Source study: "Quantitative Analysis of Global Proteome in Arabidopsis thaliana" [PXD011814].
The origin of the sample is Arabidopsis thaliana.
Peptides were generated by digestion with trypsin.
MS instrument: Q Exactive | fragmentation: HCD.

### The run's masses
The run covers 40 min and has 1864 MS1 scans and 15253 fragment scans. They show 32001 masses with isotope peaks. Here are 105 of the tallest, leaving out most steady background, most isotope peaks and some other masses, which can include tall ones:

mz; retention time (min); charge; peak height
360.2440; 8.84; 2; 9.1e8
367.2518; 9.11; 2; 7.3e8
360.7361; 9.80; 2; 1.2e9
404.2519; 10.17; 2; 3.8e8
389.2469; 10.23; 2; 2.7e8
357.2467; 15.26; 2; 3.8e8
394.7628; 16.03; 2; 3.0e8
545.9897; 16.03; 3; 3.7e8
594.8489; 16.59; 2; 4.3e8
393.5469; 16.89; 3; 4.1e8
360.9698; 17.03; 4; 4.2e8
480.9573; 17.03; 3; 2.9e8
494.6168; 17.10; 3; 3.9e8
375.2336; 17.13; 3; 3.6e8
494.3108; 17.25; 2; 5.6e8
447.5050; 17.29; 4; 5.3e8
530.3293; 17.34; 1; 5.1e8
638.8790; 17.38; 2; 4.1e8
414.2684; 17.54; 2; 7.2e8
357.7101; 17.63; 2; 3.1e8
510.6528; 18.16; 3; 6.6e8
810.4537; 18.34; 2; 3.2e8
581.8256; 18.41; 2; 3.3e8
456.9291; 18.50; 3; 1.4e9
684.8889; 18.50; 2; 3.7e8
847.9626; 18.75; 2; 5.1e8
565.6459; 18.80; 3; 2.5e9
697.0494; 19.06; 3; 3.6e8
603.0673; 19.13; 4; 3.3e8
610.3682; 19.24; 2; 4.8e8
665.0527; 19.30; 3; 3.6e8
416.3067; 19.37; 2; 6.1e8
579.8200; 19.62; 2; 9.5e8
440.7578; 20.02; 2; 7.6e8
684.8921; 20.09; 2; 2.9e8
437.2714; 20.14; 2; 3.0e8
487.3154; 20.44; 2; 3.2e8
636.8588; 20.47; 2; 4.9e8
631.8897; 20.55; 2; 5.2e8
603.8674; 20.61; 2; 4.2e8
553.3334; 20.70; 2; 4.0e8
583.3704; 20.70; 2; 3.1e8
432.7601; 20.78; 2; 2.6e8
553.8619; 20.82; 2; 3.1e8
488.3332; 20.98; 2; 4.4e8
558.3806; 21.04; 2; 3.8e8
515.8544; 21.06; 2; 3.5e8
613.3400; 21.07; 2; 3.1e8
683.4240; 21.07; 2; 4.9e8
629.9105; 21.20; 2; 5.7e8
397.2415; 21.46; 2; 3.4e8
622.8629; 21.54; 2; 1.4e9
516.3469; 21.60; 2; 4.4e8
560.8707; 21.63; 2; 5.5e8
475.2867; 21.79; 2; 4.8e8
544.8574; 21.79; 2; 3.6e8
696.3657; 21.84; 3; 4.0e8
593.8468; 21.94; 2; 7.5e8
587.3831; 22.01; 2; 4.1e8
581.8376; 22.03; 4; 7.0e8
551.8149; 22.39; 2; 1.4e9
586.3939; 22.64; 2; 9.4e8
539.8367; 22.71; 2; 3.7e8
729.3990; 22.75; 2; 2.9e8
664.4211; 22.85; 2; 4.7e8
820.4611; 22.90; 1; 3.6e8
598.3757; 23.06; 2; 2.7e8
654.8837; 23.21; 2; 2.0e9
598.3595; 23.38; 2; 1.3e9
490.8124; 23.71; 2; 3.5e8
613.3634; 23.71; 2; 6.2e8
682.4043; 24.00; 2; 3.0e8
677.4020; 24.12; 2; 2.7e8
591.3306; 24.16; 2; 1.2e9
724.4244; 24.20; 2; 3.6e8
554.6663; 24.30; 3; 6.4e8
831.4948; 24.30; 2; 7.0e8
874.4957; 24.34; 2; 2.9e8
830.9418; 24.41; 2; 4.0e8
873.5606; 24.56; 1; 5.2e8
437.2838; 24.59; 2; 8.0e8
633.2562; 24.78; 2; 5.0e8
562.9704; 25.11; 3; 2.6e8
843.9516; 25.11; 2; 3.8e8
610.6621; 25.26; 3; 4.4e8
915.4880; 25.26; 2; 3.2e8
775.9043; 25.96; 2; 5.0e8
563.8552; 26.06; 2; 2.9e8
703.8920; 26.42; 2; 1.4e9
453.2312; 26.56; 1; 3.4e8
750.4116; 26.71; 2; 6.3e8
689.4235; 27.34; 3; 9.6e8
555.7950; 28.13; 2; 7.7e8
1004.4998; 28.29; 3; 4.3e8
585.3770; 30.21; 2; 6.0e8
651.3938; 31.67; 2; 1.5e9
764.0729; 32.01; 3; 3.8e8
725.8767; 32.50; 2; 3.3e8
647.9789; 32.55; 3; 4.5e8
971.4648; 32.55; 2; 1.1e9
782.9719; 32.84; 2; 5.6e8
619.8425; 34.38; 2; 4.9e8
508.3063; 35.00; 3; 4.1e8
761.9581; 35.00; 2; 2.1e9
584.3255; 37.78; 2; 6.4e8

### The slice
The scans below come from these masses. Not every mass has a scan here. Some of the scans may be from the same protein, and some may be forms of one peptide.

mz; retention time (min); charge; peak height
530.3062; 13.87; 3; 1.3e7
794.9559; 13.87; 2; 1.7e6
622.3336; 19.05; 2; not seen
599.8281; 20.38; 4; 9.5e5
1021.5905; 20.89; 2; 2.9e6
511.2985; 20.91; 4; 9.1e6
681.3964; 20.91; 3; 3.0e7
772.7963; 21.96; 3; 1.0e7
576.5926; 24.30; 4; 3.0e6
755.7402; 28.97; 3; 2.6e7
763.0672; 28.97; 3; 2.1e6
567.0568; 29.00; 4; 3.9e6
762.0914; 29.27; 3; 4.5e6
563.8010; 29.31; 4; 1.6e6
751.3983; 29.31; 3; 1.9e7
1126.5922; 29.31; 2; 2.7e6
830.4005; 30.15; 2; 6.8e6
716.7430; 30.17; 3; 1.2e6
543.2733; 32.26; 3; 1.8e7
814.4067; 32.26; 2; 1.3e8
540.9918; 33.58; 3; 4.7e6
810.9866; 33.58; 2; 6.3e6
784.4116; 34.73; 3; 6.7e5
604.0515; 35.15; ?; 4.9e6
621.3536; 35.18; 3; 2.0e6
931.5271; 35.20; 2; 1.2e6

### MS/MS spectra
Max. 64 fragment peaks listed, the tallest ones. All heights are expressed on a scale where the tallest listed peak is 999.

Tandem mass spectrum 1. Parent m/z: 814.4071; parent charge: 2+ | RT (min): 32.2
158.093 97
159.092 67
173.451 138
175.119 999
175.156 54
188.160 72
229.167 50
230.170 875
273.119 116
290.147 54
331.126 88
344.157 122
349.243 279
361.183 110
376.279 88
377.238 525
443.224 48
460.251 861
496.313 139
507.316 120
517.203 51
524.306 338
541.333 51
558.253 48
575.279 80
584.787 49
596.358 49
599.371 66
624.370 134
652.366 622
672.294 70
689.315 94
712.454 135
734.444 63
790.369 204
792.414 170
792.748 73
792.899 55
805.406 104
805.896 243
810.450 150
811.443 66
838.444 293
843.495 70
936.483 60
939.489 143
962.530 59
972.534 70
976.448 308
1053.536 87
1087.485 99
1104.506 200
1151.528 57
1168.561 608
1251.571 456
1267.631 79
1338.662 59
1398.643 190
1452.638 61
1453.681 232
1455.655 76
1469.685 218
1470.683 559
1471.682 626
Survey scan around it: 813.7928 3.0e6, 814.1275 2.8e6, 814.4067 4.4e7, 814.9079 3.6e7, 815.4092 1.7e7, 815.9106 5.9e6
Peak assignments:
175.119: y1
230.170: tag ion
460.251: y4
652.366: b3
1168.561: b7
377.238: b1
1251.571: y10
524.306: b2
976.448: y8
838.444: b4
349.243: a1
805.896: precursor-NH3^2
1453.681: b10
790.369: y7
1104.506: y9
810.450: a4
939.489: b5
496.313: a2
624.370: a3
344.157: y3-NH3
273.119: y2-NH3
361.183: y3
805.406: precursor-H2O^2
1087.485: y9-NH3
158.093: y1-NH3
689.315: y6
331.126: int. TND
1053.536: b6
575.279: y5
1267.631: b8
672.294: y6-NH3
159.092: imm(W)
1338.662: b9
1151.528: b7-NH3
290.147: y2
517.203: int. WTND
443.224: y4-NH3
558.253: y5-NH3
Candidate sequences:
1. [+229.1629]-FFQWTNDVADR (99%)

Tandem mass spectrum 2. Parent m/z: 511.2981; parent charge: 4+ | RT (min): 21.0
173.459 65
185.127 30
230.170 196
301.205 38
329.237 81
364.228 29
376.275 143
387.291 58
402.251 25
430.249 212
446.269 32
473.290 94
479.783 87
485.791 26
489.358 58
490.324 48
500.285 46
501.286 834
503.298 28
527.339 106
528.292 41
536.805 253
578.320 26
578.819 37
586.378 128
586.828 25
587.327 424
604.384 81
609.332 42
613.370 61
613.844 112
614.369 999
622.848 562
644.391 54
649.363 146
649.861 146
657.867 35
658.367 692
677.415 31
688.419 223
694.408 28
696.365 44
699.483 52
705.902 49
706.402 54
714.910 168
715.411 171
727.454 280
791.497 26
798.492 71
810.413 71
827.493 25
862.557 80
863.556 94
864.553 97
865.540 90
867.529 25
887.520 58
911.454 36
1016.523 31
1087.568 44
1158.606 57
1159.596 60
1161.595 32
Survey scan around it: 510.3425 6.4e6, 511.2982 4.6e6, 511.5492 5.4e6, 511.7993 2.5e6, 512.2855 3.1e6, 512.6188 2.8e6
Peak assignments:
614.369: b4
501.286: b3
658.367: y10^2
622.848: y9^2
587.327: y8^2
727.454: b5
536.805: y7^2
688.419: y4
430.249: b2
230.170: tag ion
715.411: y11^2 M+1
714.910: y11^2
649.861: y10-H2O^2 M+1
649.363: y10-H2O^2
376.275: y1
586.378: a4
613.844: y9-H2O^2
473.290: a3
479.783: y6^2
798.492: b6
706.402: y11-NH3^2
705.902: y11-H2O^2
528.292: y7-NH3^2
301.205: b1
578.819: y8-NH3^2
185.127: int. AI
578.320: y8-H2O^2
402.251: a2
827.493: y5-NH3
Candidate sequences:
1. [+229.1629]-AEAILAATNNRPTNK[+229.1629] (99%)

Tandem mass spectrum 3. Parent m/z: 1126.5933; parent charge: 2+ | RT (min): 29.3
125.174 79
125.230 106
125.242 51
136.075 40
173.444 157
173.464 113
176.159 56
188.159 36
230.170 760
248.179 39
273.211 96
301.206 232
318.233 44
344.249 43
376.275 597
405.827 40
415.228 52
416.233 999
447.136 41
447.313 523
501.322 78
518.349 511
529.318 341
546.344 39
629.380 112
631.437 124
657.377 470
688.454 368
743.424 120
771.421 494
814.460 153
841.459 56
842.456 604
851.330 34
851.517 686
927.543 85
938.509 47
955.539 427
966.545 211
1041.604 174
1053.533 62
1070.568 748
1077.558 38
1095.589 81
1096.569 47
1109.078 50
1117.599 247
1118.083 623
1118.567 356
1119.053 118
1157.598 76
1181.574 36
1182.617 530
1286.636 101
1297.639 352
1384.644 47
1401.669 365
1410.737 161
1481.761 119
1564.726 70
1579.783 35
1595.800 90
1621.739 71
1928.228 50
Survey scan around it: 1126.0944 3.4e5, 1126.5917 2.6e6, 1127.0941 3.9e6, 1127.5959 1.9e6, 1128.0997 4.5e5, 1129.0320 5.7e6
Peak assignments:
416.233: b2
230.170: tag ion
1070.568: b8
851.517: y6
1118.083: precursor-NH3^2
842.456: b6
376.275: y1
1182.617: y9
447.313: y2
518.349: y3
771.421: b5
657.377: b4
955.539: b7
688.454: y5
1401.669: b11
1297.639: y10
529.318: b3
1117.599: precursor-H2O^2
301.206: b1
966.545: y7
1410.737: y11
814.460: a6
631.437: y4
743.424: a5
1481.761: y12
629.380: a4
1286.636: b10
273.211: a1
1595.800: y13
927.543: a7
1095.589: y8
501.322: a3
1157.598: b9
1621.739: b13
1564.726: b12
1053.533: b8-NH3
938.509: b7-NH3
1384.644: b11-NH3
447.136: int. DSED
136.075: imm(Y)
Candidate sequences:
1. [+229.1629]-ADLQNAIDSEDYGLAAK[+229.1629] (99%)

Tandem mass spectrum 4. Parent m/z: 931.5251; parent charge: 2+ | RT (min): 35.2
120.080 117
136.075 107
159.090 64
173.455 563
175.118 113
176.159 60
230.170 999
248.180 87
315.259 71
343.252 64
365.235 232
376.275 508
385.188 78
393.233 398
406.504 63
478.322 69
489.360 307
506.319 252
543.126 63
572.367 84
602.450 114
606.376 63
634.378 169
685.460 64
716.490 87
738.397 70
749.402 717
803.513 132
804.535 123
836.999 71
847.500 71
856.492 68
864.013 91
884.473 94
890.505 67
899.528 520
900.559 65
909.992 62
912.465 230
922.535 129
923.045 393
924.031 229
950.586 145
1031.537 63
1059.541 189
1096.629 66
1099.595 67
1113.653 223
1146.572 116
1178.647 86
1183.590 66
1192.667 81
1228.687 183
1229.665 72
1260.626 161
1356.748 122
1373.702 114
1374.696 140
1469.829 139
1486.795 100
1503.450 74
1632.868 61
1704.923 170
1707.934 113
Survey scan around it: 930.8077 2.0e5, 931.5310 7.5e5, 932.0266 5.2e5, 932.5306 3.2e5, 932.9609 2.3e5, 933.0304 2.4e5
Peak assignments:
230.170: tag ion
749.402: b4
376.275: y1
393.233: b1
489.360: y2
506.319: b2
365.235: a1
912.465: b5
1113.653: y7
1059.541: b6
1228.687: y8
634.378: b3
1260.626: b8
950.586: y6
1374.696: b9 M+1
1469.829: y10
803.513: y5
922.535: precursor-H2O^2
1356.748: y9
120.080: imm(F)
1146.572: b7
602.450: y3
1373.702: b9
136.075: imm(Y)
1486.795: b10
884.473: a5
716.490: y4
478.322: a2
1096.629: y7-NH3
606.376: a3
1031.537: a6
Candidate sequences:
1. [+229.1629]-YLQDYFSNILK[+229.1629] (99%)

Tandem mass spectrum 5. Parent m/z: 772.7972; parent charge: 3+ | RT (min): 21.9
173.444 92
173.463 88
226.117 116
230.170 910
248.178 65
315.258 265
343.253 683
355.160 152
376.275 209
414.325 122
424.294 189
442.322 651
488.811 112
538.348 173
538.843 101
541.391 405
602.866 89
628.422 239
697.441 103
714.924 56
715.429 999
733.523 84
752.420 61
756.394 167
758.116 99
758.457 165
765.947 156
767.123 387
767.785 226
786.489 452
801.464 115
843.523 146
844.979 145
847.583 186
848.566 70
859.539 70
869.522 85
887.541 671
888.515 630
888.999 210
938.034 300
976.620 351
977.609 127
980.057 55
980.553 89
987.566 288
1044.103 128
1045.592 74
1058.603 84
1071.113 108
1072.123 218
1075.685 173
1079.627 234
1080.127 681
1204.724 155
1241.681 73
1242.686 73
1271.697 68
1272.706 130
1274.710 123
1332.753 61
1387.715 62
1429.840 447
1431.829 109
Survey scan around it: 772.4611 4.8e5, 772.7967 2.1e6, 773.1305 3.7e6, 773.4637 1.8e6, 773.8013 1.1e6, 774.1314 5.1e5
Peak assignments:
715.429: y8^2
230.170: tag ion
343.253: b1
887.541: b7
442.322: b2
786.489: b6
1429.840: y8
541.391: b3
767.123: precursor-NH3^3
976.620: y4
938.034: y13^2
987.566: y14^2
315.258: a1
628.422: b4
376.275: y1
424.294: y3^2
847.583: y3
1075.685: y5
538.348: y5^2
765.947: y9^2
1204.724: y6
355.160: int. PQE
844.979: y11^2
414.325: a2
226.117: int. PQ
801.464: y10^2
488.811: y4^2
697.441: b5-H2O
602.866: y6^2
869.522: b7-H2O
733.523: y2
1242.686: b10 M+1
1241.681: b10
859.539: a7
Candidate sequences:
1. [+229.1629]-LVVSSATPQEVENK[+229.1629]K[+229.1629] (99%)

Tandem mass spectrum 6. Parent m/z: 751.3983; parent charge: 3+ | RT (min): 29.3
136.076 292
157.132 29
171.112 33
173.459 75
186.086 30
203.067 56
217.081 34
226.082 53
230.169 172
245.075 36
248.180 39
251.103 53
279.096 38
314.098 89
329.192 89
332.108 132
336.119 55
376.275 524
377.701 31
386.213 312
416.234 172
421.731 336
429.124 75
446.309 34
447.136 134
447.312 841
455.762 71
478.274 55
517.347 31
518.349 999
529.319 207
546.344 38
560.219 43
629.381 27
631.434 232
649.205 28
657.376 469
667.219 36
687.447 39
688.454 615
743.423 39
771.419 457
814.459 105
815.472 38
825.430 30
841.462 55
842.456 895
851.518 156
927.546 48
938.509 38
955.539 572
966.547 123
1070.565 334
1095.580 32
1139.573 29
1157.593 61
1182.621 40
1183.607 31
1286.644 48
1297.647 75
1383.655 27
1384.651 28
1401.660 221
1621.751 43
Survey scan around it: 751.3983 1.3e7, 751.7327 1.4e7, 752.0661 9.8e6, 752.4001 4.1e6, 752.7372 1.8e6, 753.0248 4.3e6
The same neutral mass as scan 3, at another charge and at about the same time. The peaks in common include that scan's y3, y4, y5, y6, y7, y8, y9 and y10.
Peak assignments:
518.349: y3
842.456: b6
447.312: y2
688.454: y5
955.539: b7
376.275: y1
657.376: b4
771.419: b5
1070.565: b8
136.076: imm(Y)
631.434: y4
1401.660: b11
529.319: b3
230.169: tag ion
416.234: b2
851.518: y6
447.136: int. DSED
332.108: int. DSE
966.547: y7
814.459: a6
314.098: int. DSE-H2O
1297.647: y10
1157.593: b9
203.067: int. DS
336.119: int. DYG
251.103: int. DY-CO
1286.644: b10
927.546: a7
1621.751: b13
1182.621: y9
743.423: a5
279.096: int. DY
938.509: b7-NH3
245.075: int. ED
217.081: int. SE
171.112: int. GL
1095.580: y8
186.086: int. NA
825.430: b6-NH3
1384.651: b11-NH3
1383.655: b11-H2O
629.381: a4
Candidate sequences:
1. [+229.1629]-ADLQNAIDSEDYGLAAK[+229.1629] (99%)

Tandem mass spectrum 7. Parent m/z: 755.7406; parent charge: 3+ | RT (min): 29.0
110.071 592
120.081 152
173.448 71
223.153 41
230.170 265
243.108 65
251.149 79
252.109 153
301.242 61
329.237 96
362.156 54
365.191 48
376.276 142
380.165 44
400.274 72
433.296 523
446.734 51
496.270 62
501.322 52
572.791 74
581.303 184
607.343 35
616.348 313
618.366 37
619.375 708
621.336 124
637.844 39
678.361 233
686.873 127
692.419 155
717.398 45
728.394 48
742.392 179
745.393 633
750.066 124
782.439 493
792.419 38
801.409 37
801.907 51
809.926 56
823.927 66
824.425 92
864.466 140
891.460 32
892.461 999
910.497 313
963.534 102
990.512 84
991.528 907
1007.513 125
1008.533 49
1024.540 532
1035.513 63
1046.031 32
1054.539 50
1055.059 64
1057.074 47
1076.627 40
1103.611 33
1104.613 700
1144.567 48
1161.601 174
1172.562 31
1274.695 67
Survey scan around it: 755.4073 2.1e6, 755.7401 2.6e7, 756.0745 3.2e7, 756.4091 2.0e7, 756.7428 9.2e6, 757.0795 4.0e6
Peak assignments:
892.461: b6
991.528: b7
619.375: y3
1104.613: b8
745.393: b5
110.071: imm(H)
1024.540: y6
433.296: y2
782.439: y4
616.348: b4
910.497: y5
230.170: tag ion
678.361: b10^2
581.303: y7^2
742.392: b11^2
1161.601: y7
252.109: int. HN
120.081: imm(F)
376.276: y1
864.466: a6
1007.513: y6-NH3
621.336: b9^2
750.066: precursor-NH3^3
963.534: a7
329.237: b1
824.425: b12^2 M+1
251.149: int. LH
572.791: y7-NH3^2
400.274: b2
823.927: b12^2
243.108: int. NQ
301.242: a1
501.322: b3
365.191: int. LHN
1144.567: y7-NH3
717.398: a5
380.165: int. HNQ
223.153: int. LH-CO
637.844: y8^2
Candidate sequences:
1. [+229.1629]-VATDEFVLHNQYWGK[+229.1629] (99%)

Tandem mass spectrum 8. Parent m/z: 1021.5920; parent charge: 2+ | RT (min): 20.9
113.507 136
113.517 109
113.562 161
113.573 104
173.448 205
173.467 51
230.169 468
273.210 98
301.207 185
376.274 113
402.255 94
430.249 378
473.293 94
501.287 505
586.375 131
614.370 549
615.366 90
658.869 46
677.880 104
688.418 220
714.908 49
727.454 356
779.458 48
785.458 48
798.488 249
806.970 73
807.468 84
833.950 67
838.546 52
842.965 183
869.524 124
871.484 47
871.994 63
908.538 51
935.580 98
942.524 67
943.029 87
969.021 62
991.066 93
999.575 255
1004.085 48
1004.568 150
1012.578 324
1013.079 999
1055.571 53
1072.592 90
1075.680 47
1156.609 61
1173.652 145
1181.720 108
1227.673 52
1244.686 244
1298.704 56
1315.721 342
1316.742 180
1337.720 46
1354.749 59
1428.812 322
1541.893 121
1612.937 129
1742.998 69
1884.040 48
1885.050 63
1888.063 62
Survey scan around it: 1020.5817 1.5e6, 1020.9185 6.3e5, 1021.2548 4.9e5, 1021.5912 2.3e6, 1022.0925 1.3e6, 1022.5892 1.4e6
The same neutral mass as scan 2, at another charge and at about the same time. Recurring here: that scan's b2, b3, b4, b5, b6, y1, y4 and y11^2.
Peak assignments:
1013.079: precursor-NH3^2
614.370: b4
501.287: b3
230.169: tag ion
430.249: b2
727.454: b5
1315.721: y10
1012.578: precursor-H2O^2
1428.812: y11
798.488: b6
1244.686: y9
688.418: y4
301.207: b1
1173.652: y8
586.375: a4
1612.937: y13
869.524: b7
1541.893: y12
376.274: y1
677.880: b11^2
273.210: a1
473.293: a3
402.255: a2
1072.592: y7
807.468: y13^2 M+1
806.970: y13^2
833.950: b14^2
1156.609: y8-NH3
1354.749: b11
1298.704: y10-NH3
1055.571: y7-NH3
1227.673: y9-NH3
714.908: y11^2
871.484: y14^2
1337.720: b11-NH3
Candidate sequences:
1. [+229.1629]-AEAILAATNNRPTNK[+229.1629] (99%)

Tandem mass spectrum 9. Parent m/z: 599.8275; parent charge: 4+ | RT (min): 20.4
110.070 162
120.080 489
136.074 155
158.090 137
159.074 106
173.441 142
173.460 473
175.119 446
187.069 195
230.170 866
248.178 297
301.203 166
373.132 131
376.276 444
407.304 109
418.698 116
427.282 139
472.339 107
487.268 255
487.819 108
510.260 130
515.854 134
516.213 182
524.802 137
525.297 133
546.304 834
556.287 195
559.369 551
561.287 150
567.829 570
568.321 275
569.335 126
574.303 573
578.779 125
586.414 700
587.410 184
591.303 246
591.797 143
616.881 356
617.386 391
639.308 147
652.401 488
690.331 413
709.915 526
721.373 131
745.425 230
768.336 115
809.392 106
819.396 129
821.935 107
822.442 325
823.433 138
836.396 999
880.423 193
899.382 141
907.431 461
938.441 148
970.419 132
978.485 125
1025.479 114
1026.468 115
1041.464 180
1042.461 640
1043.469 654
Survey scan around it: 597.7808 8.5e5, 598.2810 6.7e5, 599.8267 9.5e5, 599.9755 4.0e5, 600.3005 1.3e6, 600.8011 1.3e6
Peak assignments:
836.396: b5
230.170: tag ion
546.304: a3
586.414: y3
574.303: b3
559.369: y6^2
709.915: y9^2
120.080: imm(F)
652.401: y8^2
907.431: b6
376.276: y1
617.386: y7^2 M+1
616.881: y7^2
487.268: b2
745.425: y10^2
556.287: b3-H2O
187.069: int. DA
515.854: y5^2
373.132: int. DAAD
721.373: b4
978.485: b7
472.339: y4^2
159.074: int. DA-CO
Candidate sequences:
1. [+229.1629]-EQSFDAADADSSK[+229.1629]PIK[+229.1629] (99%)
Likely co-fragmented peptide: [+229.1629]-AMEEFTSR (2+), giving y1 175.119, b3 561.287, y5 639.308, b4 690.331, b7 1025.479

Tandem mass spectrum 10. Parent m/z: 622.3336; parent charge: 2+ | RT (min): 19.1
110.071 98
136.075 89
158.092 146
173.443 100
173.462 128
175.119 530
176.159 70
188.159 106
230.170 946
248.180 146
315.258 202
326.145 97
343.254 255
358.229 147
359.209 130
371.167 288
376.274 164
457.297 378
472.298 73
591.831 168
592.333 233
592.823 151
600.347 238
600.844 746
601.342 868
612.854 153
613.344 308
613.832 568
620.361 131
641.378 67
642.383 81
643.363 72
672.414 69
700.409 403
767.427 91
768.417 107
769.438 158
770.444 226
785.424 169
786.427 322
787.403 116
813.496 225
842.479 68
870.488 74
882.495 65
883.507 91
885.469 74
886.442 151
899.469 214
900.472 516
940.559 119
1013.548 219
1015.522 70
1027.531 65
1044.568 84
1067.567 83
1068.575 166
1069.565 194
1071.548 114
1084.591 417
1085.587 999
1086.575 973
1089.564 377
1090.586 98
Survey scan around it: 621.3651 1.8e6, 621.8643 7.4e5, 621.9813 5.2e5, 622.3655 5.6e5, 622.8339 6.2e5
Peak assignments:
230.170: tag ion
175.119: y1
457.297: b2
886.442: y7
358.229: b1
158.092: y1-NH3
620.361: b3
767.427: b4
136.075: imm(Y)
Candidate sequences:
1. [+229.1629]-QVYFTNSR (98%)

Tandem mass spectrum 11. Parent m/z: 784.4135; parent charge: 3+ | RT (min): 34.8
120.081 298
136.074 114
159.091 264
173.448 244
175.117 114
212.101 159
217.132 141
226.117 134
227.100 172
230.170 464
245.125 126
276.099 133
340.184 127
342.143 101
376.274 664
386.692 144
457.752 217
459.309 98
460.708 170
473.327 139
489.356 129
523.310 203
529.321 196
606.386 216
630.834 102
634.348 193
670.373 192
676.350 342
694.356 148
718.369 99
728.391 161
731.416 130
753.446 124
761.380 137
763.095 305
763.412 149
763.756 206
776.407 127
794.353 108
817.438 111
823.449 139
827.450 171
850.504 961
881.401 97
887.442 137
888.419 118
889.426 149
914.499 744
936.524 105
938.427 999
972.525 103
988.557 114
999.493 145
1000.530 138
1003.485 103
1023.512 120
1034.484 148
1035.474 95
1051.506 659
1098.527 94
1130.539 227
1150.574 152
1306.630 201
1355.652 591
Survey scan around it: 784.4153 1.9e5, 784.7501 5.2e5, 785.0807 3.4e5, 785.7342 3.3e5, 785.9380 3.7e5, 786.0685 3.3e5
Peak assignments:
938.427: b6
850.504: y5-CH4SO
914.499: y5
376.274: y1
1051.506: b7
230.170: tag ion
120.081: imm(F)
457.752: y5^2
523.310: y2
1306.630: b10-H2O
634.348: b3
670.373: y3
1150.574: b8
1034.484: b7-NH3
753.446: y4-CH4SO
1023.512: a7
817.438: y4
459.309: y2-CH4SO
881.401: b5
Candidate sequences:
1. [+229.1629]-EFQC[+57.0215]SGLVSSLPFFM[+15.9949]K[+229.1629] (99%)

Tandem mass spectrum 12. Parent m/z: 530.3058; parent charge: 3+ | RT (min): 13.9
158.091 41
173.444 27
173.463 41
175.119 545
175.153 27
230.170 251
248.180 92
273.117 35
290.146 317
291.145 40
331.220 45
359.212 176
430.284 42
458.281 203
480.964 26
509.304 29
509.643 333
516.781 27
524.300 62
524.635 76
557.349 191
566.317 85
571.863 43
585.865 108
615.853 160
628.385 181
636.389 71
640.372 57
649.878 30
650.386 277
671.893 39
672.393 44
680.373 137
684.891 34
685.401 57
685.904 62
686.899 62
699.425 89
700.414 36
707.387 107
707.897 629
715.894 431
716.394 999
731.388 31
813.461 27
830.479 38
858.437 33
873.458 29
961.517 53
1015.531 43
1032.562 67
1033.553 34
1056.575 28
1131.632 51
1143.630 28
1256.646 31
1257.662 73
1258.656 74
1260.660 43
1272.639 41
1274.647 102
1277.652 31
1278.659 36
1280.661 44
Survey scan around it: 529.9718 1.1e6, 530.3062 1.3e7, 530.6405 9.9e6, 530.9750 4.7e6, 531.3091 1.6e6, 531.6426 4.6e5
Peak assignments:
707.897: b9^2
175.119: y1
290.146: y2
650.386: b8^2
230.170: tag ion
458.281: b2
557.349: b3
628.385: b4
359.212: b1
615.853: y9^2
585.865: b7^2
699.425: b5
566.317: y8^2
524.635: precursor-NH3^3
1032.562: y7
524.300: precursor-H2O^3
961.517: y6
1131.632: y8
331.220: a1
1015.531: y7-NH3
430.284: a2
158.091: y1-NH3
273.117: y2-NH3
873.458: y5-NH3
813.461: b6
516.781: y7^2
Candidate sequences:
1. [+229.1629]-EVVAANK[+229.1629]EDR (99%)

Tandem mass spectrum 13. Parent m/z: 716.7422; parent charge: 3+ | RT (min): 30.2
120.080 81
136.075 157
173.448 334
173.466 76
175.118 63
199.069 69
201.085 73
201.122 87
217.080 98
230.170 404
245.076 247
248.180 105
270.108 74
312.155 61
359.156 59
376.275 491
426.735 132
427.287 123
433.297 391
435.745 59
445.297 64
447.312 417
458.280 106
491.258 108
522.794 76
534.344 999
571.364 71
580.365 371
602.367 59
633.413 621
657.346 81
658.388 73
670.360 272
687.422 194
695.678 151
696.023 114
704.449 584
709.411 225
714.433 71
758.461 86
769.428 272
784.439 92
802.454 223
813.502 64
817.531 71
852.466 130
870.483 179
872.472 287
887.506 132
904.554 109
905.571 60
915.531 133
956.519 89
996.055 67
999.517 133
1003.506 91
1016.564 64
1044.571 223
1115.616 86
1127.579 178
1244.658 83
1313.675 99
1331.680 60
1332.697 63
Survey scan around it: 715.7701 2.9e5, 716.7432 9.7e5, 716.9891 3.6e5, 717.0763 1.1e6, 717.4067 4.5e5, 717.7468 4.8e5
Peak assignments:
534.344: y3
633.413: y4
704.449: y5
376.275: y1
447.312: y2
230.170: tag ion
245.076: b2
802.454: b5
1044.571: b7
687.422: y5-NH3
915.531: b6
887.506: y13-NH3^2
427.287: int. SK[+229.1629]-H2O
904.554: y7
1313.675: b10-H2O
217.080: a2
784.439: b5-H2O
201.122: int. IS
1115.616: b8
1244.658: b9
657.346: b10-H2O^2
522.794: b7^2
201.085: int. EA
817.531: y6
445.297: int. SK[+229.1629]
1016.564: y8-NH3
1331.680: b10
Candidate sequences:
1. DEISK[+229.1629]LEAESLAVSAK[+229.1629] (99%)

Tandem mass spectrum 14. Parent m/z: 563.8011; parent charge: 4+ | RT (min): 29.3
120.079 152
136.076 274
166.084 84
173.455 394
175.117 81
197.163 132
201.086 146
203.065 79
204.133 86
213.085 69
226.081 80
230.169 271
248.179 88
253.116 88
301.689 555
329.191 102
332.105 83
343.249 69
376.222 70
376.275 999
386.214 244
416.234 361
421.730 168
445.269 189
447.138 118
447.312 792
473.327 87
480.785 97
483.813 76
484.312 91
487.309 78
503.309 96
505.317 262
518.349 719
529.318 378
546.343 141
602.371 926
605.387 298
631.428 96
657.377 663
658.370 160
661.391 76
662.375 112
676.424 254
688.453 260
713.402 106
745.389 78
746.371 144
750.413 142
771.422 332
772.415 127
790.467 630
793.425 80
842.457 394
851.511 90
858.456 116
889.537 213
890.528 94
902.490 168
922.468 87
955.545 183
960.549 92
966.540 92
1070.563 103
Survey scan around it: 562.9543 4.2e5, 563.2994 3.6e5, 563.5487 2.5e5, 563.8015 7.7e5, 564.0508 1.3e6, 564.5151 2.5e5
Same neutral mass as scan 6, in a different charge state and at about the same time. Shared peaks include scan 6's b8, y1, y2, y3, y4, y5, y6 and y7.
Peak assignments:
376.275: y1
447.312: y2
518.349: y3
657.377: b4
842.457: b6
529.318: b3
416.234: b2
771.422: b5
136.076: imm(Y)
230.169: tag ion
688.453: y5
955.545: b7
447.138: int. DSED
1070.563: b8
631.428: y4
966.540: y7
851.511: y6
203.065: int. DS
Candidate sequences:
1. [+229.1629]-ADLQNAIDSEDYGLAAK[+229.1629] (99%)

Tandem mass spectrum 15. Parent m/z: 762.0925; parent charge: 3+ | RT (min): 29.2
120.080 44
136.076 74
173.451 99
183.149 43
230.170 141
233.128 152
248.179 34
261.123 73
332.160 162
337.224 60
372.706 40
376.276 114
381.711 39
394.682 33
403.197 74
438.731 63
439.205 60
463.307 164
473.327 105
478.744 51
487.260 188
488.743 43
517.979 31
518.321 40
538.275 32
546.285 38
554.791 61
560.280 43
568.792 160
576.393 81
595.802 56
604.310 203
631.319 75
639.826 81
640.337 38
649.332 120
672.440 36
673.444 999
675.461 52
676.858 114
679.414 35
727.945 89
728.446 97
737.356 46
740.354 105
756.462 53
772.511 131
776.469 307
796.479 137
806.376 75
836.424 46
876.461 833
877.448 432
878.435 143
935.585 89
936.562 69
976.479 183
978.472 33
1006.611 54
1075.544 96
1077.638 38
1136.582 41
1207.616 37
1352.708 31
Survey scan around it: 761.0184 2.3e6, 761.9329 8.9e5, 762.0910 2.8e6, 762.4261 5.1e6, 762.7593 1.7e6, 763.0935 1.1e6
Peak assignments:
673.444: y4
876.461: b7
463.307: y2
332.160: int. PYA
230.170: tag ion
772.511: y5
649.332: b5
376.276: y1
935.585: y6
576.393: y3
631.319: b5-H2O
403.197: int. PYAA
136.076: imm(Y)
337.224: y4^2
1006.611: y7
1136.582: b9
1077.638: y8
1207.616: b10
Candidate sequences:
1. [+229.1629]-SGSSTLNPYAAAYVPLSK[+229.1629] (99%)

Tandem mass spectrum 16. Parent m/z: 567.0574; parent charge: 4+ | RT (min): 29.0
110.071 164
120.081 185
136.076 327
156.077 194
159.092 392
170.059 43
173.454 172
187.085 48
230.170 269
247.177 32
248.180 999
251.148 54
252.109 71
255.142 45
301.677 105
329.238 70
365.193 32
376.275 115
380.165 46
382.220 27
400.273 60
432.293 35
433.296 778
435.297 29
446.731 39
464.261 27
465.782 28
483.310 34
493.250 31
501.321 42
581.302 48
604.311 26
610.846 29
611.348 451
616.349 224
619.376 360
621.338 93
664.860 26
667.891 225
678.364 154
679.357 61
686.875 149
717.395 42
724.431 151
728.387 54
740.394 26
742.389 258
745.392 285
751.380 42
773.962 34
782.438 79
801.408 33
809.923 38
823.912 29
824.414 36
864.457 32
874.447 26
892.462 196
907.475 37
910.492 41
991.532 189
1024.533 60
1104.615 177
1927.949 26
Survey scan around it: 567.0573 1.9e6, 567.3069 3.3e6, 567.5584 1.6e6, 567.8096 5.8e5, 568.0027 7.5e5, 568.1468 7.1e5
The same neutral mass as scan 7, in a different charge state and at about the same time. Recurring here: scan 7's b12^2, y1, y2, y3, y4, y5, y6 and y7^2.
Peak assignments:
433.296: y2
159.092: imm(W)
619.376: y3
136.076: imm(Y)
745.392: b5
230.170: tag ion
742.389: b11^2
616.349: b4
892.462: b6
991.532: b7
120.081: imm(F)
1104.615: b8
110.071: imm(H)
678.364: b10^2
376.275: y1
301.677: y3-NH3^2
621.338: b9^2
782.438: y4
252.109: int. HN
329.238: b1
1024.533: y6
400.273: b2
251.148: int. LH
581.302: y7^2
380.165: int. HNQ
717.395: a5
501.321: b3
910.492: y5
824.414: b12^2 M+1
483.310: b3-H2O
365.193: int. LHN
493.250: int. LHNQ
823.912: b12^2
464.261: int. VLHN
874.447: b6-H2O
Candidate sequences:
1. [+229.1629]-VATDEFVLHNQYWGK[+229.1629] (99%)

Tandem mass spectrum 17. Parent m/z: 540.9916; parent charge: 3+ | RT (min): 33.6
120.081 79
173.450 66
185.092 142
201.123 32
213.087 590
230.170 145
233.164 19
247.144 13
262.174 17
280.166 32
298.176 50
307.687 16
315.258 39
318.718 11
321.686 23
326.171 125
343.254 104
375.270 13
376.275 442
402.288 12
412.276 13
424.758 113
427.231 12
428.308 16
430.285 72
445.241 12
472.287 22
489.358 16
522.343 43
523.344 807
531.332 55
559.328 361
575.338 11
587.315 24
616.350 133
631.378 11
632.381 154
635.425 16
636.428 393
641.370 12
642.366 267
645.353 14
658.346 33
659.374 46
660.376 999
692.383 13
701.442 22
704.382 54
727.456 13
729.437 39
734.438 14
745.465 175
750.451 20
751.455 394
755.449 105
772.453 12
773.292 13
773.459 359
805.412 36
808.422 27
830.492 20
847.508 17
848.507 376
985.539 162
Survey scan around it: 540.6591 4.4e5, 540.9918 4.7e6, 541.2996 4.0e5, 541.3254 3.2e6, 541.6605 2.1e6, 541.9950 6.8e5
Peak assignments:
660.376: b4
523.344: y2
213.087: int. PD
376.275: y1
751.455: y4
636.428: y3
848.507: y5
559.328: b3
773.459: b5
642.366: b4-H2O
745.465: a5
985.539: b7
632.381: a4
230.170: tag ion
185.092: int. PD-CO
326.171: int. IPD
424.758: y5^2
755.449: b5-H2O
343.254: b1
120.081: imm(F)
430.285: b2
531.332: a3
315.258: a1
830.492: y5-H2O
262.174: y2^2
412.276: b2-H2O
402.288: a2
318.718: y3^2
Candidate sequences:
1. [+229.1629]-LSETIPDIFK[+229.1629] (99%)

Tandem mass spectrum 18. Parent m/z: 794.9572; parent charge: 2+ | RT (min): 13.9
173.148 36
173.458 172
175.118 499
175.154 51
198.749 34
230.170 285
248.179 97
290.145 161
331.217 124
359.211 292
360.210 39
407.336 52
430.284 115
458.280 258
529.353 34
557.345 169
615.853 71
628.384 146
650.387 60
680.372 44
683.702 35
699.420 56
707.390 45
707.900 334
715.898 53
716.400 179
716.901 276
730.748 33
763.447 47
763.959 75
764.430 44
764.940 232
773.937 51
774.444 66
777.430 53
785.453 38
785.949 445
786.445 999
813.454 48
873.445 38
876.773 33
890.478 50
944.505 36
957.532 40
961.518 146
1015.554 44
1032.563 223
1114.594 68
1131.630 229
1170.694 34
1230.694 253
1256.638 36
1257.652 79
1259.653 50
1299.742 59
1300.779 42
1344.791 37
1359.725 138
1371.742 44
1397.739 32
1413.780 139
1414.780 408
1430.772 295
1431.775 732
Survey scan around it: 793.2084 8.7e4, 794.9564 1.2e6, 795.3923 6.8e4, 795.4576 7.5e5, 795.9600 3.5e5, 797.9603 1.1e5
The same neutral mass as scan 12, at another charge and at about the same time. The peaks in common include scan 12's b8^2, b9^2, y1, y2, y6, y7, y8 and y9^2.
Peak assignments:
786.445: precursor-NH3^2
175.118: y1
785.949: precursor-H2O^2
1414.780: b9
707.900: b9^2
359.211: b1
230.170: tag ion
458.280: b2
1230.694: y9
1131.630: y8
1032.563: y7
557.345: b3
290.145: y2
628.384: b4
961.518: y6
331.217: a1
430.284: a2
615.853: y9^2
1114.594: y8-NH3
650.387: b8^2
1299.742: b8
699.420: b5
890.478: y5
813.454: b6
873.445: y5-NH3
944.505: y6-NH3
529.353: a3
Candidate sequences:
1. [+229.1629]-EVVAANK[+229.1629]EDR (99%)

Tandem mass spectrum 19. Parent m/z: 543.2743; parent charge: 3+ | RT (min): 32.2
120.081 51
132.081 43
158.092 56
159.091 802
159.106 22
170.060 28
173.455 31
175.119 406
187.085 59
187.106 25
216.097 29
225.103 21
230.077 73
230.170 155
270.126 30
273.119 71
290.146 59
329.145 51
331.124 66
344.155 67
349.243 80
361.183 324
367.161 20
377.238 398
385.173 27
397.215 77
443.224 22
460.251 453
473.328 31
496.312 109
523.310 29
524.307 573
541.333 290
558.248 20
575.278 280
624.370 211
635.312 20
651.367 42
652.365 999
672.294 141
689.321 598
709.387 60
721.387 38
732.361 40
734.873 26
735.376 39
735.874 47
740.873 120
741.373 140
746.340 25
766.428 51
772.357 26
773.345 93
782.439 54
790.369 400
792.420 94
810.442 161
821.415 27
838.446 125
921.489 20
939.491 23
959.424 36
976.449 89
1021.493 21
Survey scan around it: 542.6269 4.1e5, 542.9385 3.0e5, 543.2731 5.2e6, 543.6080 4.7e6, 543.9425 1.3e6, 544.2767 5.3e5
Same neutral mass as scan 1, in a different charge state and at about the same time. Shared peaks include that scan's y1, y2, y3, y4, y5, y6, y7 and y8.
Peak assignments:
652.365: b3
159.091: imm(W)
689.321: y6
524.307: b2
460.251: y4
175.119: y1
790.369: y7
377.238: b1
361.183: y3
575.278: y5
624.370: a3
230.170: tag ion
672.294: y6-NH3
838.446: b4
496.312: a2
773.345: y7-NH3
976.449: y8
349.243: a1
230.077: int. ND
273.119: y2-NH3
344.155: y3-NH3
331.124: int. TND
290.146: y2
158.092: y1-NH3
329.145: int. NDV
120.081: imm(F)
959.424: y8-NH3
216.097: int. TN
821.415: b4-NH3
772.357: y7-H2O
939.491: b5
443.224: y4-NH3
558.248: y5-NH3
921.489: b5-H2O
Candidate sequences:
1. [+229.1629]-FFQWTNDVADR (99%)

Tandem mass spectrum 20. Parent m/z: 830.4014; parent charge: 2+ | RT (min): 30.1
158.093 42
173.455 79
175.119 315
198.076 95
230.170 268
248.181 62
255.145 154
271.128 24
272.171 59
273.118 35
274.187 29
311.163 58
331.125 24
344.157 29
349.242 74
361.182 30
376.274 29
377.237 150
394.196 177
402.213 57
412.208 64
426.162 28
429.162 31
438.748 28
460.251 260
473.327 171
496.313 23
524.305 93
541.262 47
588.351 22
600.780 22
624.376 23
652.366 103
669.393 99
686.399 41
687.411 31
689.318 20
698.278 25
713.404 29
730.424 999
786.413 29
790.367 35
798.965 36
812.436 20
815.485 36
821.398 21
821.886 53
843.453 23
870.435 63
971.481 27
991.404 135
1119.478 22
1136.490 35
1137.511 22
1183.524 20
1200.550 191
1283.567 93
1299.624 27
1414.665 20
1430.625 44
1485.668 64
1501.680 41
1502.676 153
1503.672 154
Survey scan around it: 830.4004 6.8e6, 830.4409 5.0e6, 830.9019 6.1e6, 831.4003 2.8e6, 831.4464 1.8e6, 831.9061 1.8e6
Relative to scan 19, the neutral mass is about 31.99 Da heavier. Recurring here: scan 19's b1, b2, b3, y1, y3, y4, y6 and y7. Shifted by that mass: scan 19's b4 to 870.435, b5 to 971.481.
Peak assignments:
175.119: y1
230.170: tag ion
460.251: y4
1200.550: b7
377.237: b1
991.404: y8-NH3
652.366: b3
524.305: b2
1283.567: y10
349.242: a1
1485.668: b10
870.435: b4
821.886: precursor-NH3^2
158.093: y1-NH3
273.118: y2-NH3
790.367: y7
1136.490: y9
361.182: y3
344.157: y3-NH3
971.481: b5
1299.624: b8
331.125: int. TND
496.313: a2
624.376: a3
1119.478: y9-NH3
821.398: precursor-H2O^2
689.318: y6
1183.524: b7-NH3
Candidate sequences:
1. [+229.1629]-FFQW[+31.9898]TNDVADR (90%)

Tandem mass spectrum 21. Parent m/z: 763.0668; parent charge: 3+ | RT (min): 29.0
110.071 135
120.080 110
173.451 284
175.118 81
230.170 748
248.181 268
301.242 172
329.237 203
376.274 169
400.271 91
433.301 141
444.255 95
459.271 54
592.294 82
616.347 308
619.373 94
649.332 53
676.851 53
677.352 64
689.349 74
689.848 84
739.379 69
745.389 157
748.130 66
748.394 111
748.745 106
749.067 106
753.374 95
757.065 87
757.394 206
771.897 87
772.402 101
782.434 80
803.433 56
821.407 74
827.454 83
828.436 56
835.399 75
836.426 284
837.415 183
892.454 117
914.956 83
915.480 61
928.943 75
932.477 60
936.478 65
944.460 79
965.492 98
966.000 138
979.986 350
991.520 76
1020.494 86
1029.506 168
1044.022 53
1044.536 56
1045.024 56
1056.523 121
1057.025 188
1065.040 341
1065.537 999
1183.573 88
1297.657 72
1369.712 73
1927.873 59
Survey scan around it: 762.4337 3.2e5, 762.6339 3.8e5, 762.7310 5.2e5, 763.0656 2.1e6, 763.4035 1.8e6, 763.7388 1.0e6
Peak assignments: no assignments
Candidate sequences: unassigned

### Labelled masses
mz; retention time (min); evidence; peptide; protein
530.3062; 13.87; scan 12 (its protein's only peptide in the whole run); [+229.1629]-EVVAANK[+229.1629]EDR; HEMA1 (or a close relative) (rests on one peptide)
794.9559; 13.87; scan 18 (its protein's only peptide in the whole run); [+229.1629]-EVVAANK[+229.1629]EDR; HEMA1 (or a close relative) (rests on one peptide)
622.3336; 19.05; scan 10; [+229.1629]-QVYFTNSR; Leucine-rich repeat (LRR) family protein (Q9FW48)
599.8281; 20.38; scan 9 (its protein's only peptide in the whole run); [+229.1629]-EQSFDAADADSSK[+229.1629]PIK[+229.1629]; hypothetical protein (A0A7G2EXP0) (rests on one peptide)
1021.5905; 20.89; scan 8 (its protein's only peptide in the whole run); [+229.1629]-AEAILAATNNRPTNK[+229.1629]; OSCA3.1 (rests on one peptide)
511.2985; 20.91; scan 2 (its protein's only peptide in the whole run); [+229.1629]-AEAILAATNNRPTNK[+229.1629]; OSCA3.1 (rests on one peptide)
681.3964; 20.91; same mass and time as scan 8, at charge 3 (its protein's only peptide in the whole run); [+229.1629]-AEAILAATNNRPTNK[+229.1629]; OSCA3.1 (rests on one peptide)
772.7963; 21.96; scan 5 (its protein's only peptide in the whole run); [+229.1629]-LVVSSATPQEVENK[+229.1629]K[+229.1629]; TMN9 (rests on one peptide)
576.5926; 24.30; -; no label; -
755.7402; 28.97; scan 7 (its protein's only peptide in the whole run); [+229.1629]-VATDEFVLHNQYWGK[+229.1629]; PAP26 (rests on one peptide)
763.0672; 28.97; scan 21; no label; -
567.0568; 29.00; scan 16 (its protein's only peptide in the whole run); [+229.1629]-VATDEFVLHNQYWGK[+229.1629]; PAP26 (rests on one peptide)
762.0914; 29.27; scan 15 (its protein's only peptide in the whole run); [+229.1629]-SGSSTLNPYAAAYVPLSK[+229.1629]; CID6 (rests on one peptide)
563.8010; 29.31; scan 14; [+229.1629]-ADLQNAIDSEDYGLAAK[+229.1629]; CLPF
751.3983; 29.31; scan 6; [+229.1629]-ADLQNAIDSEDYGLAAK[+229.1629]; CLPF
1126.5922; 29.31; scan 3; [+229.1629]-ADLQNAIDSEDYGLAAK[+229.1629]; CLPF
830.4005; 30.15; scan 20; [+229.1629]-FFQW[+31.9898]TNDVADR; HCF244
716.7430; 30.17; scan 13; DEISK[+229.1629]LEAESLAVSAK[+229.1629]; CLPF
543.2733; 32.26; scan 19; [+229.1629]-FFQWTNDVADR; HCF244
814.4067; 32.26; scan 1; [+229.1629]-FFQWTNDVADR; HCF244
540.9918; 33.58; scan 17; [+229.1629]-LSETIPDIFK[+229.1629]; Leucine-rich repeat (LRR) family protein (Q9FW48)
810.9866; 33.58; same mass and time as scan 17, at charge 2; [+229.1629]-LSETIPDIFK[+229.1629]; Leucine-rich repeat (LRR) family protein (Q9FW48)
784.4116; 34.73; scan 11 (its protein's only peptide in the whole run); [+229.1629]-EFQC[+57.0215]SGLVSSLPFFM[+15.9949]K[+229.1629]; FAD/NAD(P)-binding oxidoreductase family protein (A0A5S9WQ23) (rests on one peptide)
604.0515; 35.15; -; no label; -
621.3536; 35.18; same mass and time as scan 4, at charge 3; [+229.1629]-YLQDYFSNILK[+229.1629]; HCF244
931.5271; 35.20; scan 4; [+229.1629]-YLQDYFSNILK[+229.1629]; HCF244

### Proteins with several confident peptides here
- Scans 1, 4, 19 and 20: 2 peptides of Protein HIGH CHLOROPHYLL FLUORESCENCE PHENOTYPE 244, chloroplastic (HCF244, O65502). These scans cover residues 322-332 and 369-379 of its 395 residues.
- Scans 3, 6, 13 and 14: 2 peptides of Clp protease adapter protein ClpF, chloroplastic (CLPF, Q67Y99). These scans cover residues 161-177 and 180-195 of its 330 residues.
- Scans 10 and 17: 2 peptides of Leucine-rich repeat (LRR) family protein (At1g33600, Q9FW48). These scans cover residues 130-137 and 210-219 of its 478 residues.